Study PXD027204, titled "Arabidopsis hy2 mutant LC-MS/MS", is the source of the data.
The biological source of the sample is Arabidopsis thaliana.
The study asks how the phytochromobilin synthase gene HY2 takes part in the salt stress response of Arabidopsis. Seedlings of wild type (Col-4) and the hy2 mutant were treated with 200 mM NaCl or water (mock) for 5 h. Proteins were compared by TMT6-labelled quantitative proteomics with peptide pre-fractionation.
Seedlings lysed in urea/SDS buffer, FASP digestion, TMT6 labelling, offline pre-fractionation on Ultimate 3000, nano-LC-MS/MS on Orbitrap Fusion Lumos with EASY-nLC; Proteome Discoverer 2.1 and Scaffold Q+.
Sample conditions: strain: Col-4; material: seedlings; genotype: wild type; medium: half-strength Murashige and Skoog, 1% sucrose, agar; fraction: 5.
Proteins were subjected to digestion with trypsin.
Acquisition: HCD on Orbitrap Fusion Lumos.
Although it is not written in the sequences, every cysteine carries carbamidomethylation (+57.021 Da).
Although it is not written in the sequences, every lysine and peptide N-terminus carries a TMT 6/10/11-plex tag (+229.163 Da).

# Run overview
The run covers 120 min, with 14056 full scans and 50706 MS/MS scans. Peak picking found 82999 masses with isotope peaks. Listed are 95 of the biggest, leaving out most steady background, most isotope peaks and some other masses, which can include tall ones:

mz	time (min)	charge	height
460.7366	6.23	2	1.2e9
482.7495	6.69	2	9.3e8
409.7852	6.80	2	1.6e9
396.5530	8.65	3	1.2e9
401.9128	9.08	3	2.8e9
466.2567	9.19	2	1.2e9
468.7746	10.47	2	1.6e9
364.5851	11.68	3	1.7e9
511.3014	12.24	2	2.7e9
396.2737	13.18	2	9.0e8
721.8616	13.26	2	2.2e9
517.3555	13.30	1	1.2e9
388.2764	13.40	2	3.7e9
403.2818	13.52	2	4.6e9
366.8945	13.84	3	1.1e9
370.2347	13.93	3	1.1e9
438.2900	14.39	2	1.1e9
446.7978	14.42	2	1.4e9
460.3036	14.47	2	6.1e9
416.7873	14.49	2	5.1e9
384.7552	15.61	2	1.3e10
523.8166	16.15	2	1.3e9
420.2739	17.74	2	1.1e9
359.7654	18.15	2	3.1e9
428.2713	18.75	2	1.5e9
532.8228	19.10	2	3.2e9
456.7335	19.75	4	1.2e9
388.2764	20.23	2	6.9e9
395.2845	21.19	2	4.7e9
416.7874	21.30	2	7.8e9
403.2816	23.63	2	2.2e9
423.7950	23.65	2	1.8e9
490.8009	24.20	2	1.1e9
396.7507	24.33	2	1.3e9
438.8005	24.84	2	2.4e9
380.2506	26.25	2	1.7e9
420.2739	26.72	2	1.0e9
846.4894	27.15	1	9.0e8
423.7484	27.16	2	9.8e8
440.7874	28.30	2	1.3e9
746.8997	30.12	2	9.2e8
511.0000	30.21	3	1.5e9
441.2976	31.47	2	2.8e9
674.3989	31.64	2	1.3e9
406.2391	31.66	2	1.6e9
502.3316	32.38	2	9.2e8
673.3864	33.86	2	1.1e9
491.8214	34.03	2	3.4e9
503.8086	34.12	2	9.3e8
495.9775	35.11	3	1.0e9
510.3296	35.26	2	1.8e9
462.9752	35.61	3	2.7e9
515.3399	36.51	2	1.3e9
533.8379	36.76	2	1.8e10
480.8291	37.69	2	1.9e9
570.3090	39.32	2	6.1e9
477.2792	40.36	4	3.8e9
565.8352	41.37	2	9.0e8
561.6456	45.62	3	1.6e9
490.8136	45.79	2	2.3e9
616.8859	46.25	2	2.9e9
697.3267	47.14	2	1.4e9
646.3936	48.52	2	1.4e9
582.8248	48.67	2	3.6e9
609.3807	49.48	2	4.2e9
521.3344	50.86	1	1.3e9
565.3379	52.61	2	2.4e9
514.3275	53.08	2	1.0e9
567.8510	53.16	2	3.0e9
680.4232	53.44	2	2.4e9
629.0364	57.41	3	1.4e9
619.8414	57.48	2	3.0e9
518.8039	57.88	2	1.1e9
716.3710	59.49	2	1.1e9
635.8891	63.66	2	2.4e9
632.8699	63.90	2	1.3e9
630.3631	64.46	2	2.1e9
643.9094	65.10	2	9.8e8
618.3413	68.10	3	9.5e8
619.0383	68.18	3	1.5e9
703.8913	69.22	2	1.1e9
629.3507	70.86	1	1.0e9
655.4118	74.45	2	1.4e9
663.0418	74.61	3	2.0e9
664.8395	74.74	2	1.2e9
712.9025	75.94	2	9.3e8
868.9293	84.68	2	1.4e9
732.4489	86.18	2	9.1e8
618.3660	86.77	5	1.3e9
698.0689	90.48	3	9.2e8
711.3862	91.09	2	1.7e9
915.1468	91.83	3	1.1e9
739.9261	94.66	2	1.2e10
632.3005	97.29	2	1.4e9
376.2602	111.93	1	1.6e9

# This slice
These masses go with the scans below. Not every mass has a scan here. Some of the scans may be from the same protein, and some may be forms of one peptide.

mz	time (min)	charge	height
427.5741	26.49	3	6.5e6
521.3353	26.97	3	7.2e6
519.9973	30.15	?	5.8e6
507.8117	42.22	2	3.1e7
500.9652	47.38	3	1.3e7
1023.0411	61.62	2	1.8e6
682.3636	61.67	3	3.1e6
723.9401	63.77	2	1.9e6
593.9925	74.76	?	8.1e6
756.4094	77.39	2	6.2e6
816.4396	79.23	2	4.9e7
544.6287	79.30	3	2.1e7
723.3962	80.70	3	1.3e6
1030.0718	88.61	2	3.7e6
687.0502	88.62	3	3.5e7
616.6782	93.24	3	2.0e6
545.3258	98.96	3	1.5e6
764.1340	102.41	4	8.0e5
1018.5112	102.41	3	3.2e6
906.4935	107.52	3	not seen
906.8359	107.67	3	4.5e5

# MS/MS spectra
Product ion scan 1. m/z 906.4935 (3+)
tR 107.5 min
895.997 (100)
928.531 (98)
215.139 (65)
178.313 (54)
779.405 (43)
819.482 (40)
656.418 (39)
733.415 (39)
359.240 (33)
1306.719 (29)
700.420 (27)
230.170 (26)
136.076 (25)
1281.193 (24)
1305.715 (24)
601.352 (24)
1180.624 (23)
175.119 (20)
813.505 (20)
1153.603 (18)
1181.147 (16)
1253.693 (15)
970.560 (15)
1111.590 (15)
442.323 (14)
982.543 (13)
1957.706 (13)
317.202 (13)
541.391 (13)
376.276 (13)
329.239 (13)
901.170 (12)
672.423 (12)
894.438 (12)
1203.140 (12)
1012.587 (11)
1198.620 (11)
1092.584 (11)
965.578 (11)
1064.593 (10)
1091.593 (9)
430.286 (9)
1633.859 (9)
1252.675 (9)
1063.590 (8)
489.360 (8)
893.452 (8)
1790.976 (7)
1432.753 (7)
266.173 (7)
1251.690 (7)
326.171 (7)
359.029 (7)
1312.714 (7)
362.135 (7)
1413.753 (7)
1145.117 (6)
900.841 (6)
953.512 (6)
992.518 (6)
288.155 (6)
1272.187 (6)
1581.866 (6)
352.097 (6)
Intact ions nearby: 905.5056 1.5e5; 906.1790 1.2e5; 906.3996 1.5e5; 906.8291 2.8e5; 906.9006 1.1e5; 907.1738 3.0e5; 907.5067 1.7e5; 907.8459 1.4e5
Identified fragments: 215.139 -> y2, 965.578 -> y9, 1305.715 -> y13, 329.239 -> b1, 442.323 -> b2, 541.391 -> b3, 656.418 -> b4, 819.482 -> b5, 982.543 -> b6, 1111.590 -> b7, 1198.620 -> b8, 326.171 -> int PEV, 136.076 -> Imm-Y, 230.170 -> whole tag, 1306.719 -> y13 iso1
Possible identities:
#1 VLVDYYESLTPAGN(+0.98)GRLPEVVPV, fairly confident

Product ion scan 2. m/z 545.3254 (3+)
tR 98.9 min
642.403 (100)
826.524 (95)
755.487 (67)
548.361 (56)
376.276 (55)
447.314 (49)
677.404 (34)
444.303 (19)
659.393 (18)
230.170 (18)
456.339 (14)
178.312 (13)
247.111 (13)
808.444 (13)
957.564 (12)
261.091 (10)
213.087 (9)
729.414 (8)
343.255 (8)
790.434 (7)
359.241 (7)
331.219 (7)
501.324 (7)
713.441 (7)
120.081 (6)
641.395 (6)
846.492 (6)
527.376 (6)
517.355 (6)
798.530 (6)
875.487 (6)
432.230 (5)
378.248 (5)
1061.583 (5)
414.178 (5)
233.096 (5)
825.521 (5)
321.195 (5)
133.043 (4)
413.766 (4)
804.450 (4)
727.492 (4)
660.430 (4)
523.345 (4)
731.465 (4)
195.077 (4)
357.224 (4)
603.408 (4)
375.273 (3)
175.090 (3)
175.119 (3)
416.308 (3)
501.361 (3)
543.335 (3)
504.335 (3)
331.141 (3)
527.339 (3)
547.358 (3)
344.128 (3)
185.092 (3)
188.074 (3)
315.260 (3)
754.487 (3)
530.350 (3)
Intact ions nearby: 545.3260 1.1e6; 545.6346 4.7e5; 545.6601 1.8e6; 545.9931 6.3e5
Identified fragments: 376.276 -> y1, 447.314 -> y2, 548.361 -> y3, 677.404 -> y4, 808.444 -> y5, 343.255 -> b1, 456.339 -> b2, 527.376 -> b3, 642.403 -> b4, 755.487 -> b5, 826.524 -> b6, 957.564 -> b7, 530.350 -> y3-H2O, 659.393 -> y4-H2O, 790.434 -> y5-H2O, 315.260 -> a1, 727.492 -> a5, 798.530 -> a6, 233.096 -> int ME-CO, 261.091 -> int ME, 230.170 -> whole tag
Possible identities:
#1 LLADLAMETAK, confident

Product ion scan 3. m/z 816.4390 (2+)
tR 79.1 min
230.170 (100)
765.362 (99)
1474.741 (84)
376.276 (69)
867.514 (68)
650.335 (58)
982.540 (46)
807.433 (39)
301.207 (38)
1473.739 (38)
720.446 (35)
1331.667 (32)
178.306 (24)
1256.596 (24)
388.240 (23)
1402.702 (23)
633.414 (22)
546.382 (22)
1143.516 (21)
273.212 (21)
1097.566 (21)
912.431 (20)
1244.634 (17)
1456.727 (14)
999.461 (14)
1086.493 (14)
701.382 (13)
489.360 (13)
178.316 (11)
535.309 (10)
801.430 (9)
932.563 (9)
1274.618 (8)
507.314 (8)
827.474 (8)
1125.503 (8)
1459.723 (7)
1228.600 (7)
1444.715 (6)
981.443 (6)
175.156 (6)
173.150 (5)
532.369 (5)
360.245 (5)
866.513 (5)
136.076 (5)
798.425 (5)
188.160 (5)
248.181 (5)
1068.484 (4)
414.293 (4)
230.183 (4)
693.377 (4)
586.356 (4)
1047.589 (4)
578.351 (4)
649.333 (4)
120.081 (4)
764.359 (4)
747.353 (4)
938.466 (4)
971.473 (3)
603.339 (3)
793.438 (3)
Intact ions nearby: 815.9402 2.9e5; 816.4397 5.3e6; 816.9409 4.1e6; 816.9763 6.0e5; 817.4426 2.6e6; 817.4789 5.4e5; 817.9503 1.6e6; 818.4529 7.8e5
Identified fragments: 376.276 -> y1, 489.360 -> y2, 546.382 -> y3, 633.414 -> y4, 720.446 -> y5, 867.514 -> y6, 982.540 -> y7, 1097.566 -> y8, 1244.634 -> y9, 1331.667 -> y10, 301.207 -> b1, 388.240 -> b2, 535.309 -> b3, 650.335 -> b4, 765.362 -> b5, 912.431 -> b6, 999.461 -> b7, 1086.493 -> b8, 1143.516 -> b9, 1256.596 -> b10, 747.353 -> b5-H2O, 981.443 -> b7-H2O, 1068.484 -> b8-H2O, 1125.503 -> b9-H2O, 273.212 -> a1, 360.245 -> a2, 507.314 -> a3, 971.473 -> a7, 1228.600 -> a10, 807.433 -> precursor-H2O++, 120.081 -> Imm-F, 230.170 -> whole tag
Possible identities:
#1 ASFDDFSSGLK, confident

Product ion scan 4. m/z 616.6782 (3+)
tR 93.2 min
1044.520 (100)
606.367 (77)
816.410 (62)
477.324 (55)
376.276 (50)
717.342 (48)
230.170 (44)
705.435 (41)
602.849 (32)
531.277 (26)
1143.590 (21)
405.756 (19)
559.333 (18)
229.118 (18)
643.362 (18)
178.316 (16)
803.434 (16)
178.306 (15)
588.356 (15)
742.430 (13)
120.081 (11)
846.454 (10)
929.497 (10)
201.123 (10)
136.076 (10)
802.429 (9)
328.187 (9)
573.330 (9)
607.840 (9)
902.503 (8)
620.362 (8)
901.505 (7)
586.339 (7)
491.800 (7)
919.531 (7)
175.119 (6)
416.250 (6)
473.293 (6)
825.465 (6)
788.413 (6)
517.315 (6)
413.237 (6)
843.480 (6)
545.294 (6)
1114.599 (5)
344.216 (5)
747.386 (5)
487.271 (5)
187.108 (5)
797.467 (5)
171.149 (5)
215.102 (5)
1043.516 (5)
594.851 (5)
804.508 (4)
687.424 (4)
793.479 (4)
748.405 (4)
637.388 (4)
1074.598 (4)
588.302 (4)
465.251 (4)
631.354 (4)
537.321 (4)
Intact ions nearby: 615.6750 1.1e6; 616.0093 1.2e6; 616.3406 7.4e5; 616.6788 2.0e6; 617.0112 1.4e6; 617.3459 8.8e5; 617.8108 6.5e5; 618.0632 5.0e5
Identified fragments: 376.276 -> y1, 477.324 -> y2, 606.367 -> y3, 705.435 -> y4, 804.508 -> y5, 919.531 -> y6, 416.250 -> b1, 531.277 -> b2, 588.302 -> b3, 717.342 -> b4, 816.410 -> b5, 929.497 -> b6, 1044.520 -> b7, 1143.590 -> b8, 588.356 -> y3-H2O, 687.424 -> y4-H2O, 344.216 -> y4-H2O++, 902.503 -> y6-NH3, 788.413 -> a5, 901.505 -> a6, 187.108 -> int DV-CO, 201.123 -> int EV-CO, 215.102 -> int DV, 229.118 -> int EV, 328.187 -> int VLD, 230.170 -> whole tag
Possible identities:
#1 WN(+0.98)GEVLDVVETK, confident

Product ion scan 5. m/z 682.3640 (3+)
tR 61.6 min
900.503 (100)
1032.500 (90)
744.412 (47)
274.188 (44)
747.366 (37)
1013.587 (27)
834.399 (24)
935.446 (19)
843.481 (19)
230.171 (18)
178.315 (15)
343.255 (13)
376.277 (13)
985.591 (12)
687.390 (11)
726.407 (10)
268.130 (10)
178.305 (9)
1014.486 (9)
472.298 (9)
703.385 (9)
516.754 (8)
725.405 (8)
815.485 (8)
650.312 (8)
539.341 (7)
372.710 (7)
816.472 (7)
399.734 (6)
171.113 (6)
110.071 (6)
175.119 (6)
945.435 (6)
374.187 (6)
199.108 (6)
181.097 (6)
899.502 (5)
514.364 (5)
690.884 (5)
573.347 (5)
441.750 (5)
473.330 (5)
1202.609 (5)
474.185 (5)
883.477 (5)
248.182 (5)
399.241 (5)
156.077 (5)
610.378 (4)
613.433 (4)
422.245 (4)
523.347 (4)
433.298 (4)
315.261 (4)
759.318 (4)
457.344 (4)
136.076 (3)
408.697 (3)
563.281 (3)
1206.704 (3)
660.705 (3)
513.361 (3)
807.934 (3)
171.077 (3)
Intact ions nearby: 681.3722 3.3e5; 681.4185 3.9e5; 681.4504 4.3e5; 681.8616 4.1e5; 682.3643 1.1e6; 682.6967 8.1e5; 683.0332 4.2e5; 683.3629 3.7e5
Identified fragments: 175.119 -> y1, 274.188 -> y2, 563.281 -> y5, 650.312 -> y6, 747.366 -> y7, 374.187 -> y7++, 834.399 -> y8, 935.446 -> y9, 1032.500 -> y10, 516.754 -> y10++, 1202.609 -> y12, 343.255 -> b1, 472.298 -> b2, 573.347 -> b3, 687.390 -> b4, 744.412 -> b5, 843.481 -> b6, 900.503 -> b7, 1013.587 -> b8, 408.697 -> y8-H2O++, 1014.486 -> y10-H2O, 726.407 -> b5-H2O, 883.477 -> b7-NH3, 315.261 -> a1, 815.485 -> a6, 985.591 -> a8, 171.113 -> int GL, 181.097 -> int PT-H2O, 199.108 -> int PT, 474.185 -> int PSSSD, 230.171 -> whole tag
Possible identities:
#1 LETNGVGLPTSPSSSDVR, confident

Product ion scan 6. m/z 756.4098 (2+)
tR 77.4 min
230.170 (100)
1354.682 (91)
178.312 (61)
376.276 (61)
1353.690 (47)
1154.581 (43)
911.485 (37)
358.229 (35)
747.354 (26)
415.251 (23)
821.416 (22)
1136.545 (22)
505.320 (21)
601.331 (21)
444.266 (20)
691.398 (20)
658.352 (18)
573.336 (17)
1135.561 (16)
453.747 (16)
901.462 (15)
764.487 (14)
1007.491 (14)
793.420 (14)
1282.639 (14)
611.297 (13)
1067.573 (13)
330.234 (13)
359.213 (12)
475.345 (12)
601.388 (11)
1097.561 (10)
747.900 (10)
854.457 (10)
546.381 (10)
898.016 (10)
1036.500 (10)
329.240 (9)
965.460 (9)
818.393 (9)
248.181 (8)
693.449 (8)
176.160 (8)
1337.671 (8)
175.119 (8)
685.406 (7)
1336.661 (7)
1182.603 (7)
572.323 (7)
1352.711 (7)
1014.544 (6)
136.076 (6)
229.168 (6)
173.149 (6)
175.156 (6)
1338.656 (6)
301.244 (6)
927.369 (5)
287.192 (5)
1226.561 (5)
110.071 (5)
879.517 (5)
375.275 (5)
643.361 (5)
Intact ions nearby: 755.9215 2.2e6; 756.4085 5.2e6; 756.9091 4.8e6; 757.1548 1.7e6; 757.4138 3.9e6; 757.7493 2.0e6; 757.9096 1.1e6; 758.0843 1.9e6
Identified fragments: 376.276 -> y1, 505.320 -> y2, 691.398 -> y3, 854.457 -> y4, 911.485 -> y5, 1097.561 -> y6, 1154.581 -> y7, 358.229 -> b1, 415.251 -> b2, 601.331 -> b3, 658.352 -> b4, 821.416 -> b5, 1007.491 -> b6, 1136.545 -> b7, 330.234 -> a1, 573.336 -> a3, 793.420 -> a5, 747.900 -> precursor-NH3++, 136.076 -> Imm-Y, 230.170 -> whole tag
Possible identities:
#1 QGWGYWEK, confident
Likely also present: VDGMDAFAVK (2+, m/z 755.92): 444.266 -> b2, 475.345 -> y2, 546.381 -> y3, 693.449 -> y4, 747.354 -> b5, 764.487 -> y5, 818.393 -> b6, 879.517 -> y6, 965.460 -> b7, 1036.500 -> b8, 1067.573 -> y8, 1135.561 -> b9, 1182.603 -> y9

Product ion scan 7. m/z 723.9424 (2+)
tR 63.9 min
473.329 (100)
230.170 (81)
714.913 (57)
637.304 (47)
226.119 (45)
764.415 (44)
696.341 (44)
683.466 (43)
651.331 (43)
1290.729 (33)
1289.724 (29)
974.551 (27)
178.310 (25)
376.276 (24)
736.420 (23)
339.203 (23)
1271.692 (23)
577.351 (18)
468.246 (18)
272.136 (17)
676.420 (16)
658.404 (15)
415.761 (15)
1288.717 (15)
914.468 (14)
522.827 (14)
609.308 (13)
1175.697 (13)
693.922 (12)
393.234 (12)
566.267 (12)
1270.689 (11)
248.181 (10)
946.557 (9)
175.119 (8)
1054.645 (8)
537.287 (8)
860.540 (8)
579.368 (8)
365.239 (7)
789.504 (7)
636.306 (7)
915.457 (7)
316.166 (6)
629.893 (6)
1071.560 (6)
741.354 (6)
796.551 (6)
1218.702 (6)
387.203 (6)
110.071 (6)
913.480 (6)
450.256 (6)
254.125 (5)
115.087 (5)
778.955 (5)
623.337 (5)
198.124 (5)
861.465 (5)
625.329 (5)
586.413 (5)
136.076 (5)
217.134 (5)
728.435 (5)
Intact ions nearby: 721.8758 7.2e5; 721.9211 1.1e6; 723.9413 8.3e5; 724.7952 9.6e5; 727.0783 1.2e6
Identified fragments: 376.276 -> y1, 473.329 -> y2, 586.413 -> y3, 683.466 -> y4, 796.551 -> y5, 1054.645 -> y8, 393.234 -> b1, 450.256 -> b2, 537.287 -> b3, 651.331 -> b4, 764.415 -> b5, 861.465 -> b6, 974.551 -> b7, 365.239 -> a1, 623.337 -> a4, 736.420 -> a5, 946.557 -> a7, 136.076 -> Imm-Y, 230.170 -> whole tag
Possible identities:
#1 YGSNLPLPK, confident

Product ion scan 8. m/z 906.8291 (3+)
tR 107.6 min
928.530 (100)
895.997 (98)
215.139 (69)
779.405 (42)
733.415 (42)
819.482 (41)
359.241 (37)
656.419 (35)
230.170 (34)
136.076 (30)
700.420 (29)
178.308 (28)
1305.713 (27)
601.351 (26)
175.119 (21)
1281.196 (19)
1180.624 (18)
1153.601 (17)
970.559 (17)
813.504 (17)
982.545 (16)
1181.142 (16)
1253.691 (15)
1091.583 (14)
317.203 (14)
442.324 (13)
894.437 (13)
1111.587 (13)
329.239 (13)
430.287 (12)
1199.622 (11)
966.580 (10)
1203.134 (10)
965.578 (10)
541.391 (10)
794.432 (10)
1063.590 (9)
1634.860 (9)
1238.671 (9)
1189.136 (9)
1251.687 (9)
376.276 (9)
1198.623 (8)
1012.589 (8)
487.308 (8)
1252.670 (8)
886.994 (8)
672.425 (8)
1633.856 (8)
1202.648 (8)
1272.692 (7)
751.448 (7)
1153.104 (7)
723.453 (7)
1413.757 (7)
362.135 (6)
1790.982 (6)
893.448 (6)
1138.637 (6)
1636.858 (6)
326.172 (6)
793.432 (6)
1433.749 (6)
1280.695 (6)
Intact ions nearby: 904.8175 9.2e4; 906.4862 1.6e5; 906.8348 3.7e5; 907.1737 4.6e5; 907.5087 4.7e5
Identified fragments: 215.139 -> y2, 965.578 -> y9, 1305.713 -> y13, 329.239 -> b1, 442.324 -> b2, 541.391 -> b3, 656.419 -> b4, 819.482 -> b5, 982.545 -> b6, 1111.587 -> b7, 1198.623 -> b8, 1153.104 -> b19++, 326.172 -> int PEV, 136.076 -> Imm-Y, 230.170 -> whole tag, 966.580 -> y9 iso1, 1153.601 -> b19++ iso1, 1199.622 -> b8 iso1
Possible identities:
#1 VLVDYYESLTPAGN(+0.98)GRLPEVVPV at M+1, fairly confident

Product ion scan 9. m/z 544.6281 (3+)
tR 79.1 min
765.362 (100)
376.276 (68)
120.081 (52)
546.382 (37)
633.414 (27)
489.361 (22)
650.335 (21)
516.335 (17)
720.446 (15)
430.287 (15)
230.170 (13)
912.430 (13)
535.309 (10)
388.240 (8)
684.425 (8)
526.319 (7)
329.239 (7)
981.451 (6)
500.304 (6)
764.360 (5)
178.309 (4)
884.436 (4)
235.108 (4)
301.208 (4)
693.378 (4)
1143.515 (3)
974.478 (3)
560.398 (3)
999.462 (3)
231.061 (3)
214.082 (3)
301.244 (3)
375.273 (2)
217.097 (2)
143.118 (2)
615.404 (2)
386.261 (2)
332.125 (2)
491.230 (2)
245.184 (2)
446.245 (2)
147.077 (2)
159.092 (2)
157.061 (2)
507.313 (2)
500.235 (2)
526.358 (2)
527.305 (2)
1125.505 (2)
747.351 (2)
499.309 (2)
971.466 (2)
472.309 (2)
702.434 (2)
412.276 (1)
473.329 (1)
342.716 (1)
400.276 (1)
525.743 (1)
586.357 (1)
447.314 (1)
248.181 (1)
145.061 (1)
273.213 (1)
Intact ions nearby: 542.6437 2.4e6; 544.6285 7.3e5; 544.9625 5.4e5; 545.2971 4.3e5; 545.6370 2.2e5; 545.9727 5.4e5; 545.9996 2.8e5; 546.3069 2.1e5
The same neutral mass as scan 3, in a different charge state and at about the same time. Shared peaks include scan 3's b6, b7, b9, y1, y2, y3, y4 and y5.
Identified fragments: 376.276 -> y1, 489.361 -> y2, 245.184 -> y2++, 546.382 -> y3, 633.414 -> y4, 720.446 -> y5, 301.208 -> b1, 388.240 -> b2, 535.309 -> b3, 650.335 -> b4, 765.362 -> b5, 912.430 -> b6, 999.462 -> b7, 1143.515 -> b9, 615.404 -> y4-H2O, 702.434 -> y5-H2O, 747.351 -> b5-H2O, 981.451 -> b7-H2O, 1125.505 -> b9-H2O, 273.213 -> a1, 507.313 -> a3, 884.436 -> a6, 971.466 -> a7, 145.061 -> int SG, 217.097 -> int SF-H2O, 231.061 -> int DD, 235.108 -> int SF, 120.081 -> Imm-F, 230.170 -> whole tag
Possible identities:
#1 ASFDDFSSGLK, confident

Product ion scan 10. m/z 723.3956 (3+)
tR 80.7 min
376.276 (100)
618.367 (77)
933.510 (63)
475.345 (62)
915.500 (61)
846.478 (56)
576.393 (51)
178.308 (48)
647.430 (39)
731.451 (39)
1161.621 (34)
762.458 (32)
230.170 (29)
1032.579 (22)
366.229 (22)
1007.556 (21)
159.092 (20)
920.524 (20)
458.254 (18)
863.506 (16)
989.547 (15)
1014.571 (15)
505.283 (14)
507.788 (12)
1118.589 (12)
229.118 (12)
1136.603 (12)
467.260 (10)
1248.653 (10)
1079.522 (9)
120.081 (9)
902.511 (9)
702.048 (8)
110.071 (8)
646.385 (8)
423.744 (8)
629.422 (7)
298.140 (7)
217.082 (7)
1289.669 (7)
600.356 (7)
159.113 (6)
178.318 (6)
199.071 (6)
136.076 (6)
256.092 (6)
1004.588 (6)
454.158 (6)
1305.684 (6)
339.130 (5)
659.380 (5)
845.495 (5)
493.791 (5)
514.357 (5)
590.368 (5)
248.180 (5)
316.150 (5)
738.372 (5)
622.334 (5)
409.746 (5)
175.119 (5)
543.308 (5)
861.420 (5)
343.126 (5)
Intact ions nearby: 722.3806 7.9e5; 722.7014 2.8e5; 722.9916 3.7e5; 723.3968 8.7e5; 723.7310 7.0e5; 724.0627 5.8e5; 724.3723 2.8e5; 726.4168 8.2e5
Identified fragments: 376.276 -> y1, 475.345 -> y2, 576.393 -> y3, 647.430 -> y4, 762.458 -> y5, 863.506 -> y6, 920.524 -> y7, 1007.556 -> y8, 1136.603 -> y9, 505.283 -> b3, 618.367 -> b4, 731.451 -> b5, 846.478 -> b6, 933.510 -> b7, 1032.579 -> b8, 1161.621 -> b9, 1248.653 -> b10, 1305.684 -> b11, 629.422 -> y4-H2O, 845.495 -> y6-H2O, 423.744 -> y6-NH3++, 902.511 -> y7-H2O, 989.547 -> y8-H2O, 1118.589 -> y9-H2O, 600.356 -> b4-H2O, 915.500 -> b7-H2O, 1014.571 -> b8-H2O, 590.368 -> a4, 1004.588 -> a8, 199.071 -> int ES-H2O, 217.082 -> int ES, 229.118 -> int ID, 298.140 -> int IDS-H2O, 316.150 -> int IDS, 230.170 -> whole tag
Possible identities:
#1 TSSLIDSVESGTN(+0.98)ATVK, confident

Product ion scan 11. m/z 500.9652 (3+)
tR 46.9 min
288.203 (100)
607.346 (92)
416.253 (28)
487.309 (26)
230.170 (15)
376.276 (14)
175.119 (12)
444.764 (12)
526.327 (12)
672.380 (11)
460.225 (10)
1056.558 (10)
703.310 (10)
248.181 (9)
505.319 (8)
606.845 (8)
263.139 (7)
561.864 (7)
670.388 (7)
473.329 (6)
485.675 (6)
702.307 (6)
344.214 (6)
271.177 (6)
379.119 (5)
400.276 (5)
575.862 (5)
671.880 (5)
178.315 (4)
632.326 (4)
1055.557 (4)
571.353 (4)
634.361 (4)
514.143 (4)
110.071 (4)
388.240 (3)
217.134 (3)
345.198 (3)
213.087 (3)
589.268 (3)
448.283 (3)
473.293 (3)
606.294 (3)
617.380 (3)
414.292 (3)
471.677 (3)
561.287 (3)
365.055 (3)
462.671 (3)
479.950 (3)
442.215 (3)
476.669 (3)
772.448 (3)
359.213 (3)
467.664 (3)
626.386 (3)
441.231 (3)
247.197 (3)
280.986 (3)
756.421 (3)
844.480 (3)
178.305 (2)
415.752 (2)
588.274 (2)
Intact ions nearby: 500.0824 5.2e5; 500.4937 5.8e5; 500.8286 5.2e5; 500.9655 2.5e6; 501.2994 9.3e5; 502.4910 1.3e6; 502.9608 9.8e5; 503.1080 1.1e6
Identified fragments: 175.119 -> y1, 288.203 -> y2, 670.388 -> y6, 359.213 -> b1, 416.253 -> b3++, 444.764 -> b4++, 607.346 -> b7++, 271.177 -> y2-NH3, 213.087 -> int PD, 473.293 -> int KD, 230.170 -> whole tag
Possible identities:
#1 EKDGIPDLR, fairly confident

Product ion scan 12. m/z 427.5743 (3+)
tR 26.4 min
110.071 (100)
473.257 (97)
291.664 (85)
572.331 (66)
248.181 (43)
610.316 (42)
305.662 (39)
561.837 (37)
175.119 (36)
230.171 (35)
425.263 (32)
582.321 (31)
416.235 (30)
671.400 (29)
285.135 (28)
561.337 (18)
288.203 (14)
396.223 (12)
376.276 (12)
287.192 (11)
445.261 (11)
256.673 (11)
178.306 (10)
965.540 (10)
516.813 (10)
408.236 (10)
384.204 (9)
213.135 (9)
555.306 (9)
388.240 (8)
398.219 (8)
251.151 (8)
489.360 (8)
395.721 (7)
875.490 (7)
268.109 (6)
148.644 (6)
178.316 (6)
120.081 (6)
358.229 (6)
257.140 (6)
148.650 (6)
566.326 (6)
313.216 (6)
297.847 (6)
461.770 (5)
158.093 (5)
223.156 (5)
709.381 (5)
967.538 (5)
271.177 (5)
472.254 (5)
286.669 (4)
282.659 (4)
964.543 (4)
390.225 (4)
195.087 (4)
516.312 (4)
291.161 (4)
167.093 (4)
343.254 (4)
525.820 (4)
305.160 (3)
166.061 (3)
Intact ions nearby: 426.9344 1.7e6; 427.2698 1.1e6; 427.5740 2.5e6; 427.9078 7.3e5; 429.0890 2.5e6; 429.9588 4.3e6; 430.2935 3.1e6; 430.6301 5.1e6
Identified fragments: 175.119 -> y1, 288.203 -> y2, 425.263 -> y3, 213.135 -> y3++, 572.331 -> y4, 286.669 -> y4++, 671.400 -> y5, 287.192 -> b1, 416.235 -> b2, 473.257 -> b3, 610.316 -> b4, 305.662 -> b4++, 709.381 -> b5, 158.093 -> y1-NH3, 271.177 -> y2-NH3, 408.236 -> y3-NH3, 555.306 -> y4-NH3, 396.223 -> y6-NH3++, 388.240 -> a2, 445.261 -> a3, 582.321 -> a4, 167.093 -> int GH-CO, 195.087 -> int GH, 223.156 -> int HL-CO, 251.151 -> int HL, 257.140 -> int FH-CO, 285.135 -> int FH, 384.204 -> int HVF, 398.219 -> int FHL, 110.071 -> Imm-H, 120.081 -> Imm-F, 230.171 -> whole tag
Possible identities:
#1 GEGHVFHLR, confident

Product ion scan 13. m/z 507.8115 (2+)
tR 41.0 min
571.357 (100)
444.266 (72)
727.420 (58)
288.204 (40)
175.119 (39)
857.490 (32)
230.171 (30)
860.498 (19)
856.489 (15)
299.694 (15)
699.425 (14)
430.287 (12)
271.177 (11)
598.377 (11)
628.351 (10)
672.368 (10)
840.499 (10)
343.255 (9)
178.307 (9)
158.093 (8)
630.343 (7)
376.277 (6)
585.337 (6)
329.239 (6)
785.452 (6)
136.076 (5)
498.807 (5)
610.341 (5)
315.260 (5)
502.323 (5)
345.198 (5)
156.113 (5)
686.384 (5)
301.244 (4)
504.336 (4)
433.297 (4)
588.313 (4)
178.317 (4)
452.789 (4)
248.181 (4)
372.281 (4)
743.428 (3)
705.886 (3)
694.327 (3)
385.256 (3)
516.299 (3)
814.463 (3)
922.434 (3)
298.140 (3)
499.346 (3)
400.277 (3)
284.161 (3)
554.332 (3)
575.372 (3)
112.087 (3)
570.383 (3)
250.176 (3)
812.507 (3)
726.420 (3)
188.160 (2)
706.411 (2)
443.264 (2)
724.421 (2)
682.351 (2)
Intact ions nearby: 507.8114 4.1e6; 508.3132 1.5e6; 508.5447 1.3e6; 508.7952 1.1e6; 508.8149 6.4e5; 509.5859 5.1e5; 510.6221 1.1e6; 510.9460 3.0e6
Identified fragments: 175.119 -> y1, 288.204 -> y2, 585.337 -> y5, 672.368 -> y6, 343.255 -> b1, 430.287 -> b2, 598.377 -> b4, 727.420 -> b5, 840.499 -> b6, 158.093 -> y1-NH3, 271.177 -> y2-NH3, 315.260 -> a1, 499.346 -> a3, 570.383 -> a4, 699.425 -> a5, 812.507 -> a6, 498.807 -> precursor-H2O++, 298.140 -> int PAE, 112.087 -> Imm-R-NH3, 230.171 -> whole tag
Possible identities:
#1 LSPAELR, leaning
#2 VDPSVLR, doubtful
More than one sequence is compatible with the scan.

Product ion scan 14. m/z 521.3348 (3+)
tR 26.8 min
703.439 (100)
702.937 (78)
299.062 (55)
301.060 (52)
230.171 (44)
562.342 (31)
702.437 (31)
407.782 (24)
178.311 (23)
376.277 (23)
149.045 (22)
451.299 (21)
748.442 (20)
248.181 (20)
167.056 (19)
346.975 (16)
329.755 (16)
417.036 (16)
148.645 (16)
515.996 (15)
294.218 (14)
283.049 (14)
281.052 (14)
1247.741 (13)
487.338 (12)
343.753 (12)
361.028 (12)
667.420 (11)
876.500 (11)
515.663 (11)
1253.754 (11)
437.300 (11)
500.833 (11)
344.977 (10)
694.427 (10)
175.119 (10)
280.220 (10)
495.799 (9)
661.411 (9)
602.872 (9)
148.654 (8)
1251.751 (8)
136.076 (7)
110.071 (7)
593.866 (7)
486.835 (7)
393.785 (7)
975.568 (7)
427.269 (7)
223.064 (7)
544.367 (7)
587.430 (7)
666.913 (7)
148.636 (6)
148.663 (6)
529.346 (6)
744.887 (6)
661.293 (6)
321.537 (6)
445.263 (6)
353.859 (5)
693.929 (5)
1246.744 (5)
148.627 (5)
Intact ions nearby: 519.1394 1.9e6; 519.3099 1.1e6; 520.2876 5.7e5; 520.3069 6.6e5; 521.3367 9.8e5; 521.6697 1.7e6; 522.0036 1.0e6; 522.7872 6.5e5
Identified fragments: 376.277 -> y1, 562.342 -> y3, 661.411 -> y4, 748.442 -> y5, 876.500 -> y6, 975.568 -> y7, 587.430 -> b1, 294.218 -> b1++, 343.753 -> b2++, 407.782 -> b3++, 451.299 -> b4++, 500.833 -> b5++, 529.346 -> b6++, 593.866 -> b7++, 515.663 -> precursor-NH3+++, 230.171 -> whole tag, 515.996 -> precursor-NH3+++ iso1
Possible identities:
#1 KVQSVGEK, confident

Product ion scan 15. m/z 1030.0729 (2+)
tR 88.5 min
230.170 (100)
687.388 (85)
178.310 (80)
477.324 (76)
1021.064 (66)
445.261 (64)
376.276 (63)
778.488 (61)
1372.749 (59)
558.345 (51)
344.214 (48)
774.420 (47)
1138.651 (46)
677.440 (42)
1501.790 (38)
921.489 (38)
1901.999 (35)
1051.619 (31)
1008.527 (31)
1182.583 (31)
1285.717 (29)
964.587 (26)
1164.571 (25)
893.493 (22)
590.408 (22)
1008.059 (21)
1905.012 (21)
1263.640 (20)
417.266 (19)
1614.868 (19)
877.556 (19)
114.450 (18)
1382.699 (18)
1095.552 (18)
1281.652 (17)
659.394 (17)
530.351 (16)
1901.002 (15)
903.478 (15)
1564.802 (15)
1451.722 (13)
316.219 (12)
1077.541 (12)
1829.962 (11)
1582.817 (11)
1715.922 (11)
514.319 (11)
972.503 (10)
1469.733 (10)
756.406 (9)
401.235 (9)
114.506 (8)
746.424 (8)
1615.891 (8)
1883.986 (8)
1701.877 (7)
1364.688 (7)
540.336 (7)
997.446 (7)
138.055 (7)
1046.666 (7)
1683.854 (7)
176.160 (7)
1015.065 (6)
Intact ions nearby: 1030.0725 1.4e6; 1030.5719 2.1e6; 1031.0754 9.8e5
Identified fragments: 376.276 -> y1, 477.324 -> y2, 590.408 -> y3, 677.440 -> y4, 778.488 -> y5, 877.556 -> y6, 964.587 -> y7, 1051.619 -> y8, 1138.651 -> y9, 1285.717 -> y10, 1372.749 -> y11, 1501.790 -> y12, 1614.868 -> y13, 1715.922 -> y14, 344.214 -> b1, 445.261 -> b2, 558.345 -> b3, 687.388 -> b4, 774.420 -> b5, 921.489 -> b6, 1008.527 -> b7, 1095.552 -> b8, 1182.583 -> b9, 1281.652 -> b10, 1382.699 -> b11, 1469.733 -> b12, 1582.817 -> b13, 1683.854 -> b14, 540.336 -> b3-H2O, 756.406 -> b5-H2O, 903.478 -> b6-H2O, 1077.541 -> b8-H2O, 1164.571 -> b9-H2O, 1263.640 -> b10-H2O, 1364.688 -> b11-H2O, 1451.722 -> b12-H2O, 1564.802 -> b13-H2O, 316.219 -> a1, 417.266 -> a2, 530.351 -> a3, 659.394 -> a4, 746.424 -> a5, 893.493 -> a6, 1021.064 -> precursor-H2O++, 230.170 -> whole tag
Possible identities:
#1 NTLESFSSSVTSITK, confident

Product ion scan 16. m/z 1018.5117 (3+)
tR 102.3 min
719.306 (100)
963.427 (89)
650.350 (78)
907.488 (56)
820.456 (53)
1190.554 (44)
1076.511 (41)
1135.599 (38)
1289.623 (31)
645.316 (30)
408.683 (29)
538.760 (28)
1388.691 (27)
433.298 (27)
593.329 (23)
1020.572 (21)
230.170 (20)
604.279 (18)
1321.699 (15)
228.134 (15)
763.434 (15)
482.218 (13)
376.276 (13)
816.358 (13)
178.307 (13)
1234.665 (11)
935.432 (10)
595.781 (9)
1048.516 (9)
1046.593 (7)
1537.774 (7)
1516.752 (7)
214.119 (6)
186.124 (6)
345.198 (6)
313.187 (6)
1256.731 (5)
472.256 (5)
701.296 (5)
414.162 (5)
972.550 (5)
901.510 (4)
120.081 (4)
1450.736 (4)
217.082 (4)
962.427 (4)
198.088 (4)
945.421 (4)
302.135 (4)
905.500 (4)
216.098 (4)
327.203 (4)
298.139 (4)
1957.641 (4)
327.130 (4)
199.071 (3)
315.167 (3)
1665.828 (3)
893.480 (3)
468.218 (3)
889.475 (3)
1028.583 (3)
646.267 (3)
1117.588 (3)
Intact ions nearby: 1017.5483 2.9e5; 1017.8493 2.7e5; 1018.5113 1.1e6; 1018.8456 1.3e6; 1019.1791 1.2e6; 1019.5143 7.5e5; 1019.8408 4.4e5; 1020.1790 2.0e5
Identified fragments: 376.276 -> y1, 433.298 -> y2, 593.329 -> y3, 650.350 -> y4, 763.434 -> y5, 820.456 -> y6, 907.488 -> y7, 1020.572 -> y8, 1135.599 -> y9, 1234.665 -> y10, 1321.699 -> y11, 1450.736 -> y12, 1537.774 -> y13, 1665.828 -> y14, 345.198 -> b1, 604.279 -> b4, 719.306 -> b5, 816.358 -> b6, 963.427 -> b7, 1076.511 -> b8, 1190.554 -> b9, 1289.623 -> b10, 1388.691 -> b11, 1516.752 -> b12, 889.475 -> y7-H2O, 1117.588 -> y9-H2O, 701.296 -> b5-H2O, 945.421 -> b7-H2O, 935.432 -> a7, 1048.516 -> a8, 186.124 -> int NV-CO, 198.088 -> int QS-H2O, 199.071 -> int SE-H2O, 214.119 -> int NV, 216.098 -> int QS, 217.082 -> int SE, 228.134 -> int IN, 302.135 -> int SVD, 313.187 -> int NVV, 315.167 -> int VQS, 327.203 -> int INV, 472.256 -> int PFIN, 120.081 -> Imm-F, 230.170 -> whole tag
Possible identities:
#1 DGSDDPFINVVQSESVDLSGLGCGK, confident

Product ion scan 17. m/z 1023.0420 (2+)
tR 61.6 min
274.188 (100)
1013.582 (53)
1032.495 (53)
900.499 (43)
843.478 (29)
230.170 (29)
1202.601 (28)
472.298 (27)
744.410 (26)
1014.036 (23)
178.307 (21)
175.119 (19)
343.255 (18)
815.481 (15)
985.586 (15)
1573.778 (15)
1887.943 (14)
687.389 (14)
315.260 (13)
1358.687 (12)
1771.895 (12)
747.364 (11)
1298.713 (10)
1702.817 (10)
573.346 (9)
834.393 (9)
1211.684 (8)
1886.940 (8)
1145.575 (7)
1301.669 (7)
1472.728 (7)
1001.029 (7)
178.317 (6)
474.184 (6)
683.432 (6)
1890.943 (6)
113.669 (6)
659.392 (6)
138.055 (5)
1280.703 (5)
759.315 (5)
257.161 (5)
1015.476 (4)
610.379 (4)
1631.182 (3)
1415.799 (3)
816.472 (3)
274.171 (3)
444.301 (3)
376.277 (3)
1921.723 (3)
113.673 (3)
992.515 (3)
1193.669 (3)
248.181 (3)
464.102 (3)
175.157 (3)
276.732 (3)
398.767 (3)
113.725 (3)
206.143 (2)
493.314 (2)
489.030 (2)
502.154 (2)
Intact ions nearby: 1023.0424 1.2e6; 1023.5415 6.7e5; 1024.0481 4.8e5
The same neutral mass as scan 5, at another charge and at about the same time. The peaks in common include scan 5's b7, b8, y1, y2, y7, y8, y10 and y12.
Identified fragments: 175.119 -> y1, 274.188 -> y2, 747.364 -> y7, 834.393 -> y8, 1032.495 -> y10, 1145.575 -> y11, 1202.601 -> y12, 1301.669 -> y13, 1358.687 -> y14, 1472.728 -> y15, 1573.778 -> y16, 1702.817 -> y17, 343.255 -> b1, 472.298 -> b2, 573.346 -> b3, 687.389 -> b4, 744.410 -> b5, 843.478 -> b6, 900.499 -> b7, 1013.582 -> b8, 1211.684 -> b10, 1298.713 -> b11, 1771.895 -> b16, 257.161 -> y2-NH3, 1015.476 -> y10-NH3, 1193.669 -> b10-H2O, 1280.703 -> b11-H2O, 315.260 -> a1, 444.301 -> a2, 659.392 -> a4, 815.481 -> a6, 985.586 -> a8, 1014.036 -> precursor-H2O++, 474.184 -> int PSSSD, 230.170 -> whole tag
Possible identities:
#1 LETNGVGLPTSPSSSDVR, confident

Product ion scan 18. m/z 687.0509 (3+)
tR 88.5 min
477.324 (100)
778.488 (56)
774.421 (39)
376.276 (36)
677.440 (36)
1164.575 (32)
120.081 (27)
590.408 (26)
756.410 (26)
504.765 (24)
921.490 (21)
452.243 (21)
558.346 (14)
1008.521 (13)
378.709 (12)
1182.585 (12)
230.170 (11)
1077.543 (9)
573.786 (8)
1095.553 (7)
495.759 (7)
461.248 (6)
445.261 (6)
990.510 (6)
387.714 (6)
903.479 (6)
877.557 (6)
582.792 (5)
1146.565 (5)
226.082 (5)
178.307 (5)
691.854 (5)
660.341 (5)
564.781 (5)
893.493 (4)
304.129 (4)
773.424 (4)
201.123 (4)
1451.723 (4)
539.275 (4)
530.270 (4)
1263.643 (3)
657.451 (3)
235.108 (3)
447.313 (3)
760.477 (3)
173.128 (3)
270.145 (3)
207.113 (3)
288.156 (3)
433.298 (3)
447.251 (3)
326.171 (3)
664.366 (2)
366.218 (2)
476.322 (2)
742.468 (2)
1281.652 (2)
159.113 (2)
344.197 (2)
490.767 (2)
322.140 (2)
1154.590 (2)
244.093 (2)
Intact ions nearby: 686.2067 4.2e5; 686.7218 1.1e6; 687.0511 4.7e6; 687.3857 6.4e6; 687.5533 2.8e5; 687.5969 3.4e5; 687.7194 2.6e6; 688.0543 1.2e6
Same neutral mass as scan 15, in a different charge state and at about the same time. The peaks in common include scan 15's b9, b10, y1, y2, y3, y4, y5 and y6.
Identified fragments: 376.276 -> y1, 477.324 -> y2, 590.408 -> y3, 677.440 -> y4, 778.488 -> y5, 877.557 -> y6, 445.261 -> b2, 558.346 -> b3, 774.421 -> b5, 921.490 -> b6, 1008.521 -> b7, 1095.553 -> b8, 1182.585 -> b9, 1281.652 -> b10, 760.477 -> y5-H2O, 756.410 -> b5-H2O, 903.479 -> b6-H2O, 990.510 -> b7-H2O, 1077.543 -> b8-H2O, 1164.575 -> b9-H2O, 1263.643 -> b10-H2O, 1451.723 -> b12-H2O, 893.493 -> a6, 1154.590 -> a9, 173.128 -> int VT-CO, 201.123 -> int VT, 207.113 -> int SF-CO, 235.108 -> int SF, 270.145 -> int SVT-H2O, 288.156 -> int SVT, 304.129 -> int SFS-H2O, 322.140 -> int SFS, 120.081 -> Imm-F, 230.170 -> whole tag
Possible identities:
#1 NTLESFSSSVTSITK, confident

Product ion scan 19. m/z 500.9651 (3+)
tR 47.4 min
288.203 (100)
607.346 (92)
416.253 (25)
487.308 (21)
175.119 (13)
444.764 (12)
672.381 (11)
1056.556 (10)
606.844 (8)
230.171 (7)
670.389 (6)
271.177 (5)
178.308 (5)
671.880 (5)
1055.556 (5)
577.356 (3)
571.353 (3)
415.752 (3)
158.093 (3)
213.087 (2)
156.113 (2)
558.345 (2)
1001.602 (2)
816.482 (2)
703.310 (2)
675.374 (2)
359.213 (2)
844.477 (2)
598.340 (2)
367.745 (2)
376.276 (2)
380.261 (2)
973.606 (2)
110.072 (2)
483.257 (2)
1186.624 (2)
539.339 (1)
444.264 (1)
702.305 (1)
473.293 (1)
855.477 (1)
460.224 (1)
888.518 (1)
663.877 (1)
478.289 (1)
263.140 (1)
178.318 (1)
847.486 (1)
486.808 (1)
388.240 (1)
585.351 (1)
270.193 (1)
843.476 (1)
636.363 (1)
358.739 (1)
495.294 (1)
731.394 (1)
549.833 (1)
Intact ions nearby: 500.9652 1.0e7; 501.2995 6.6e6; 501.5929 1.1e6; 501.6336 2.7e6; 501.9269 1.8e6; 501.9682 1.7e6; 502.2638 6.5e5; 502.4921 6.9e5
Same precursor as scan 11. The peaks in common include scan 11's b1, b3++, b4++, b7++, y1, y2 and y6.
Identified fragments: 175.119 -> y1, 288.203 -> y2, 670.389 -> y6, 359.213 -> b1, 358.739 -> b2++, 416.253 -> b3++, 888.518 -> b4, 444.764 -> b4++, 1001.602 -> b5, 549.833 -> b6++, 607.346 -> b7++, 158.093 -> y1-NH3, 270.193 -> y2-H2O, 271.177 -> y2-NH3, 483.257 -> y4-NH3, 598.340 -> b7-H2O++, 973.606 -> a5, 495.294 -> precursor-NH3+++, 213.087 -> int PD, 473.293 -> int KD, 230.171 -> whole tag
Possible identities:
#1 EKDGIPDLR, confident

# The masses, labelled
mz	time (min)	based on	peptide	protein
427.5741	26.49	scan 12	GEGHVFHLR	CXE13
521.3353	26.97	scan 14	KVQSVGEK	At3g10130
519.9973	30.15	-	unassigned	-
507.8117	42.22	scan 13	LSPAELR (uncertain)	APS1, if the peptide is right
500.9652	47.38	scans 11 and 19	EKDGIPDLR	hypothetical protein (A0A7G2ESL0)
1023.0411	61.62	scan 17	LETNGVGLPTSPSSSDVR	hypothetical protein (A0A7G2ESL0)
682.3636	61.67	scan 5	LETNGVGLPTSPSSSDVR	hypothetical protein (A0A7G2ESL0)
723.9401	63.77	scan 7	YGSNLPLPK	At3g10130
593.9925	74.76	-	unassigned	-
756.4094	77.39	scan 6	QGWGYWEK	CXE13
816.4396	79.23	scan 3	ASFDDFSSGLK	hypothetical protein (A0A7G2ESL0)
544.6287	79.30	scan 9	ASFDDFSSGLK	hypothetical protein (A0A7G2ESL0)
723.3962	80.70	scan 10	TSSLIDSVESGTN(+0.98)ATVK	hypothetical protein (A0A7G2ESL0)
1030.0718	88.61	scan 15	NTLESFSSSVTSITK	hypothetical protein (A0A7G2ESL0)
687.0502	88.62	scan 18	NTLESFSSSVTSITK	hypothetical protein (A0A7G2ESL0)
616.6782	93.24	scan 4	WN(+0.98)GEVLDVVETK	CXE13
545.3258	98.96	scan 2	LLADLAMETAK	At3g10130
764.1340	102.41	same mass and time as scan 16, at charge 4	DGSDDPFINVVQSESVDLSGLGCGK	CXE13
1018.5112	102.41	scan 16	DGSDDPFINVVQSESVDLSGLGCGK	CXE13
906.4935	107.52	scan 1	VLVDYYESLTPAGN(+0.98)GRLPEVVPV	APS1
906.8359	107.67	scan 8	VLVDYYESLTPAGN(+0.98)GRLPEVVPV at M+1	APS1

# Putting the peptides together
- Scans 2, 7 and 14: 3 peptides of Heme-binding-like protein At3g10130, chloroplastic (At3g10130, Q9SR77). These scans cover residues 81-91, 185-192 and 220-228 of its 309 residues.
- Scans 3, 5, 9, 10, 11, 15, 17, 18 and 19: 5 peptides of hypothetical protein (AT9943_LOCUS14067, A0A7G2ESL0). These scans cover residues 117-133, 147-157, 195-209, 392-400 and 593-610 of its 717 residues.
- Scans 4, 6, 12 and 16: 4 peptides of Probable carboxylesterase 13 (CXE13, Q9SMM9). These scans cover residues 236-260, 274-281 and 287-307 of its 329 residues.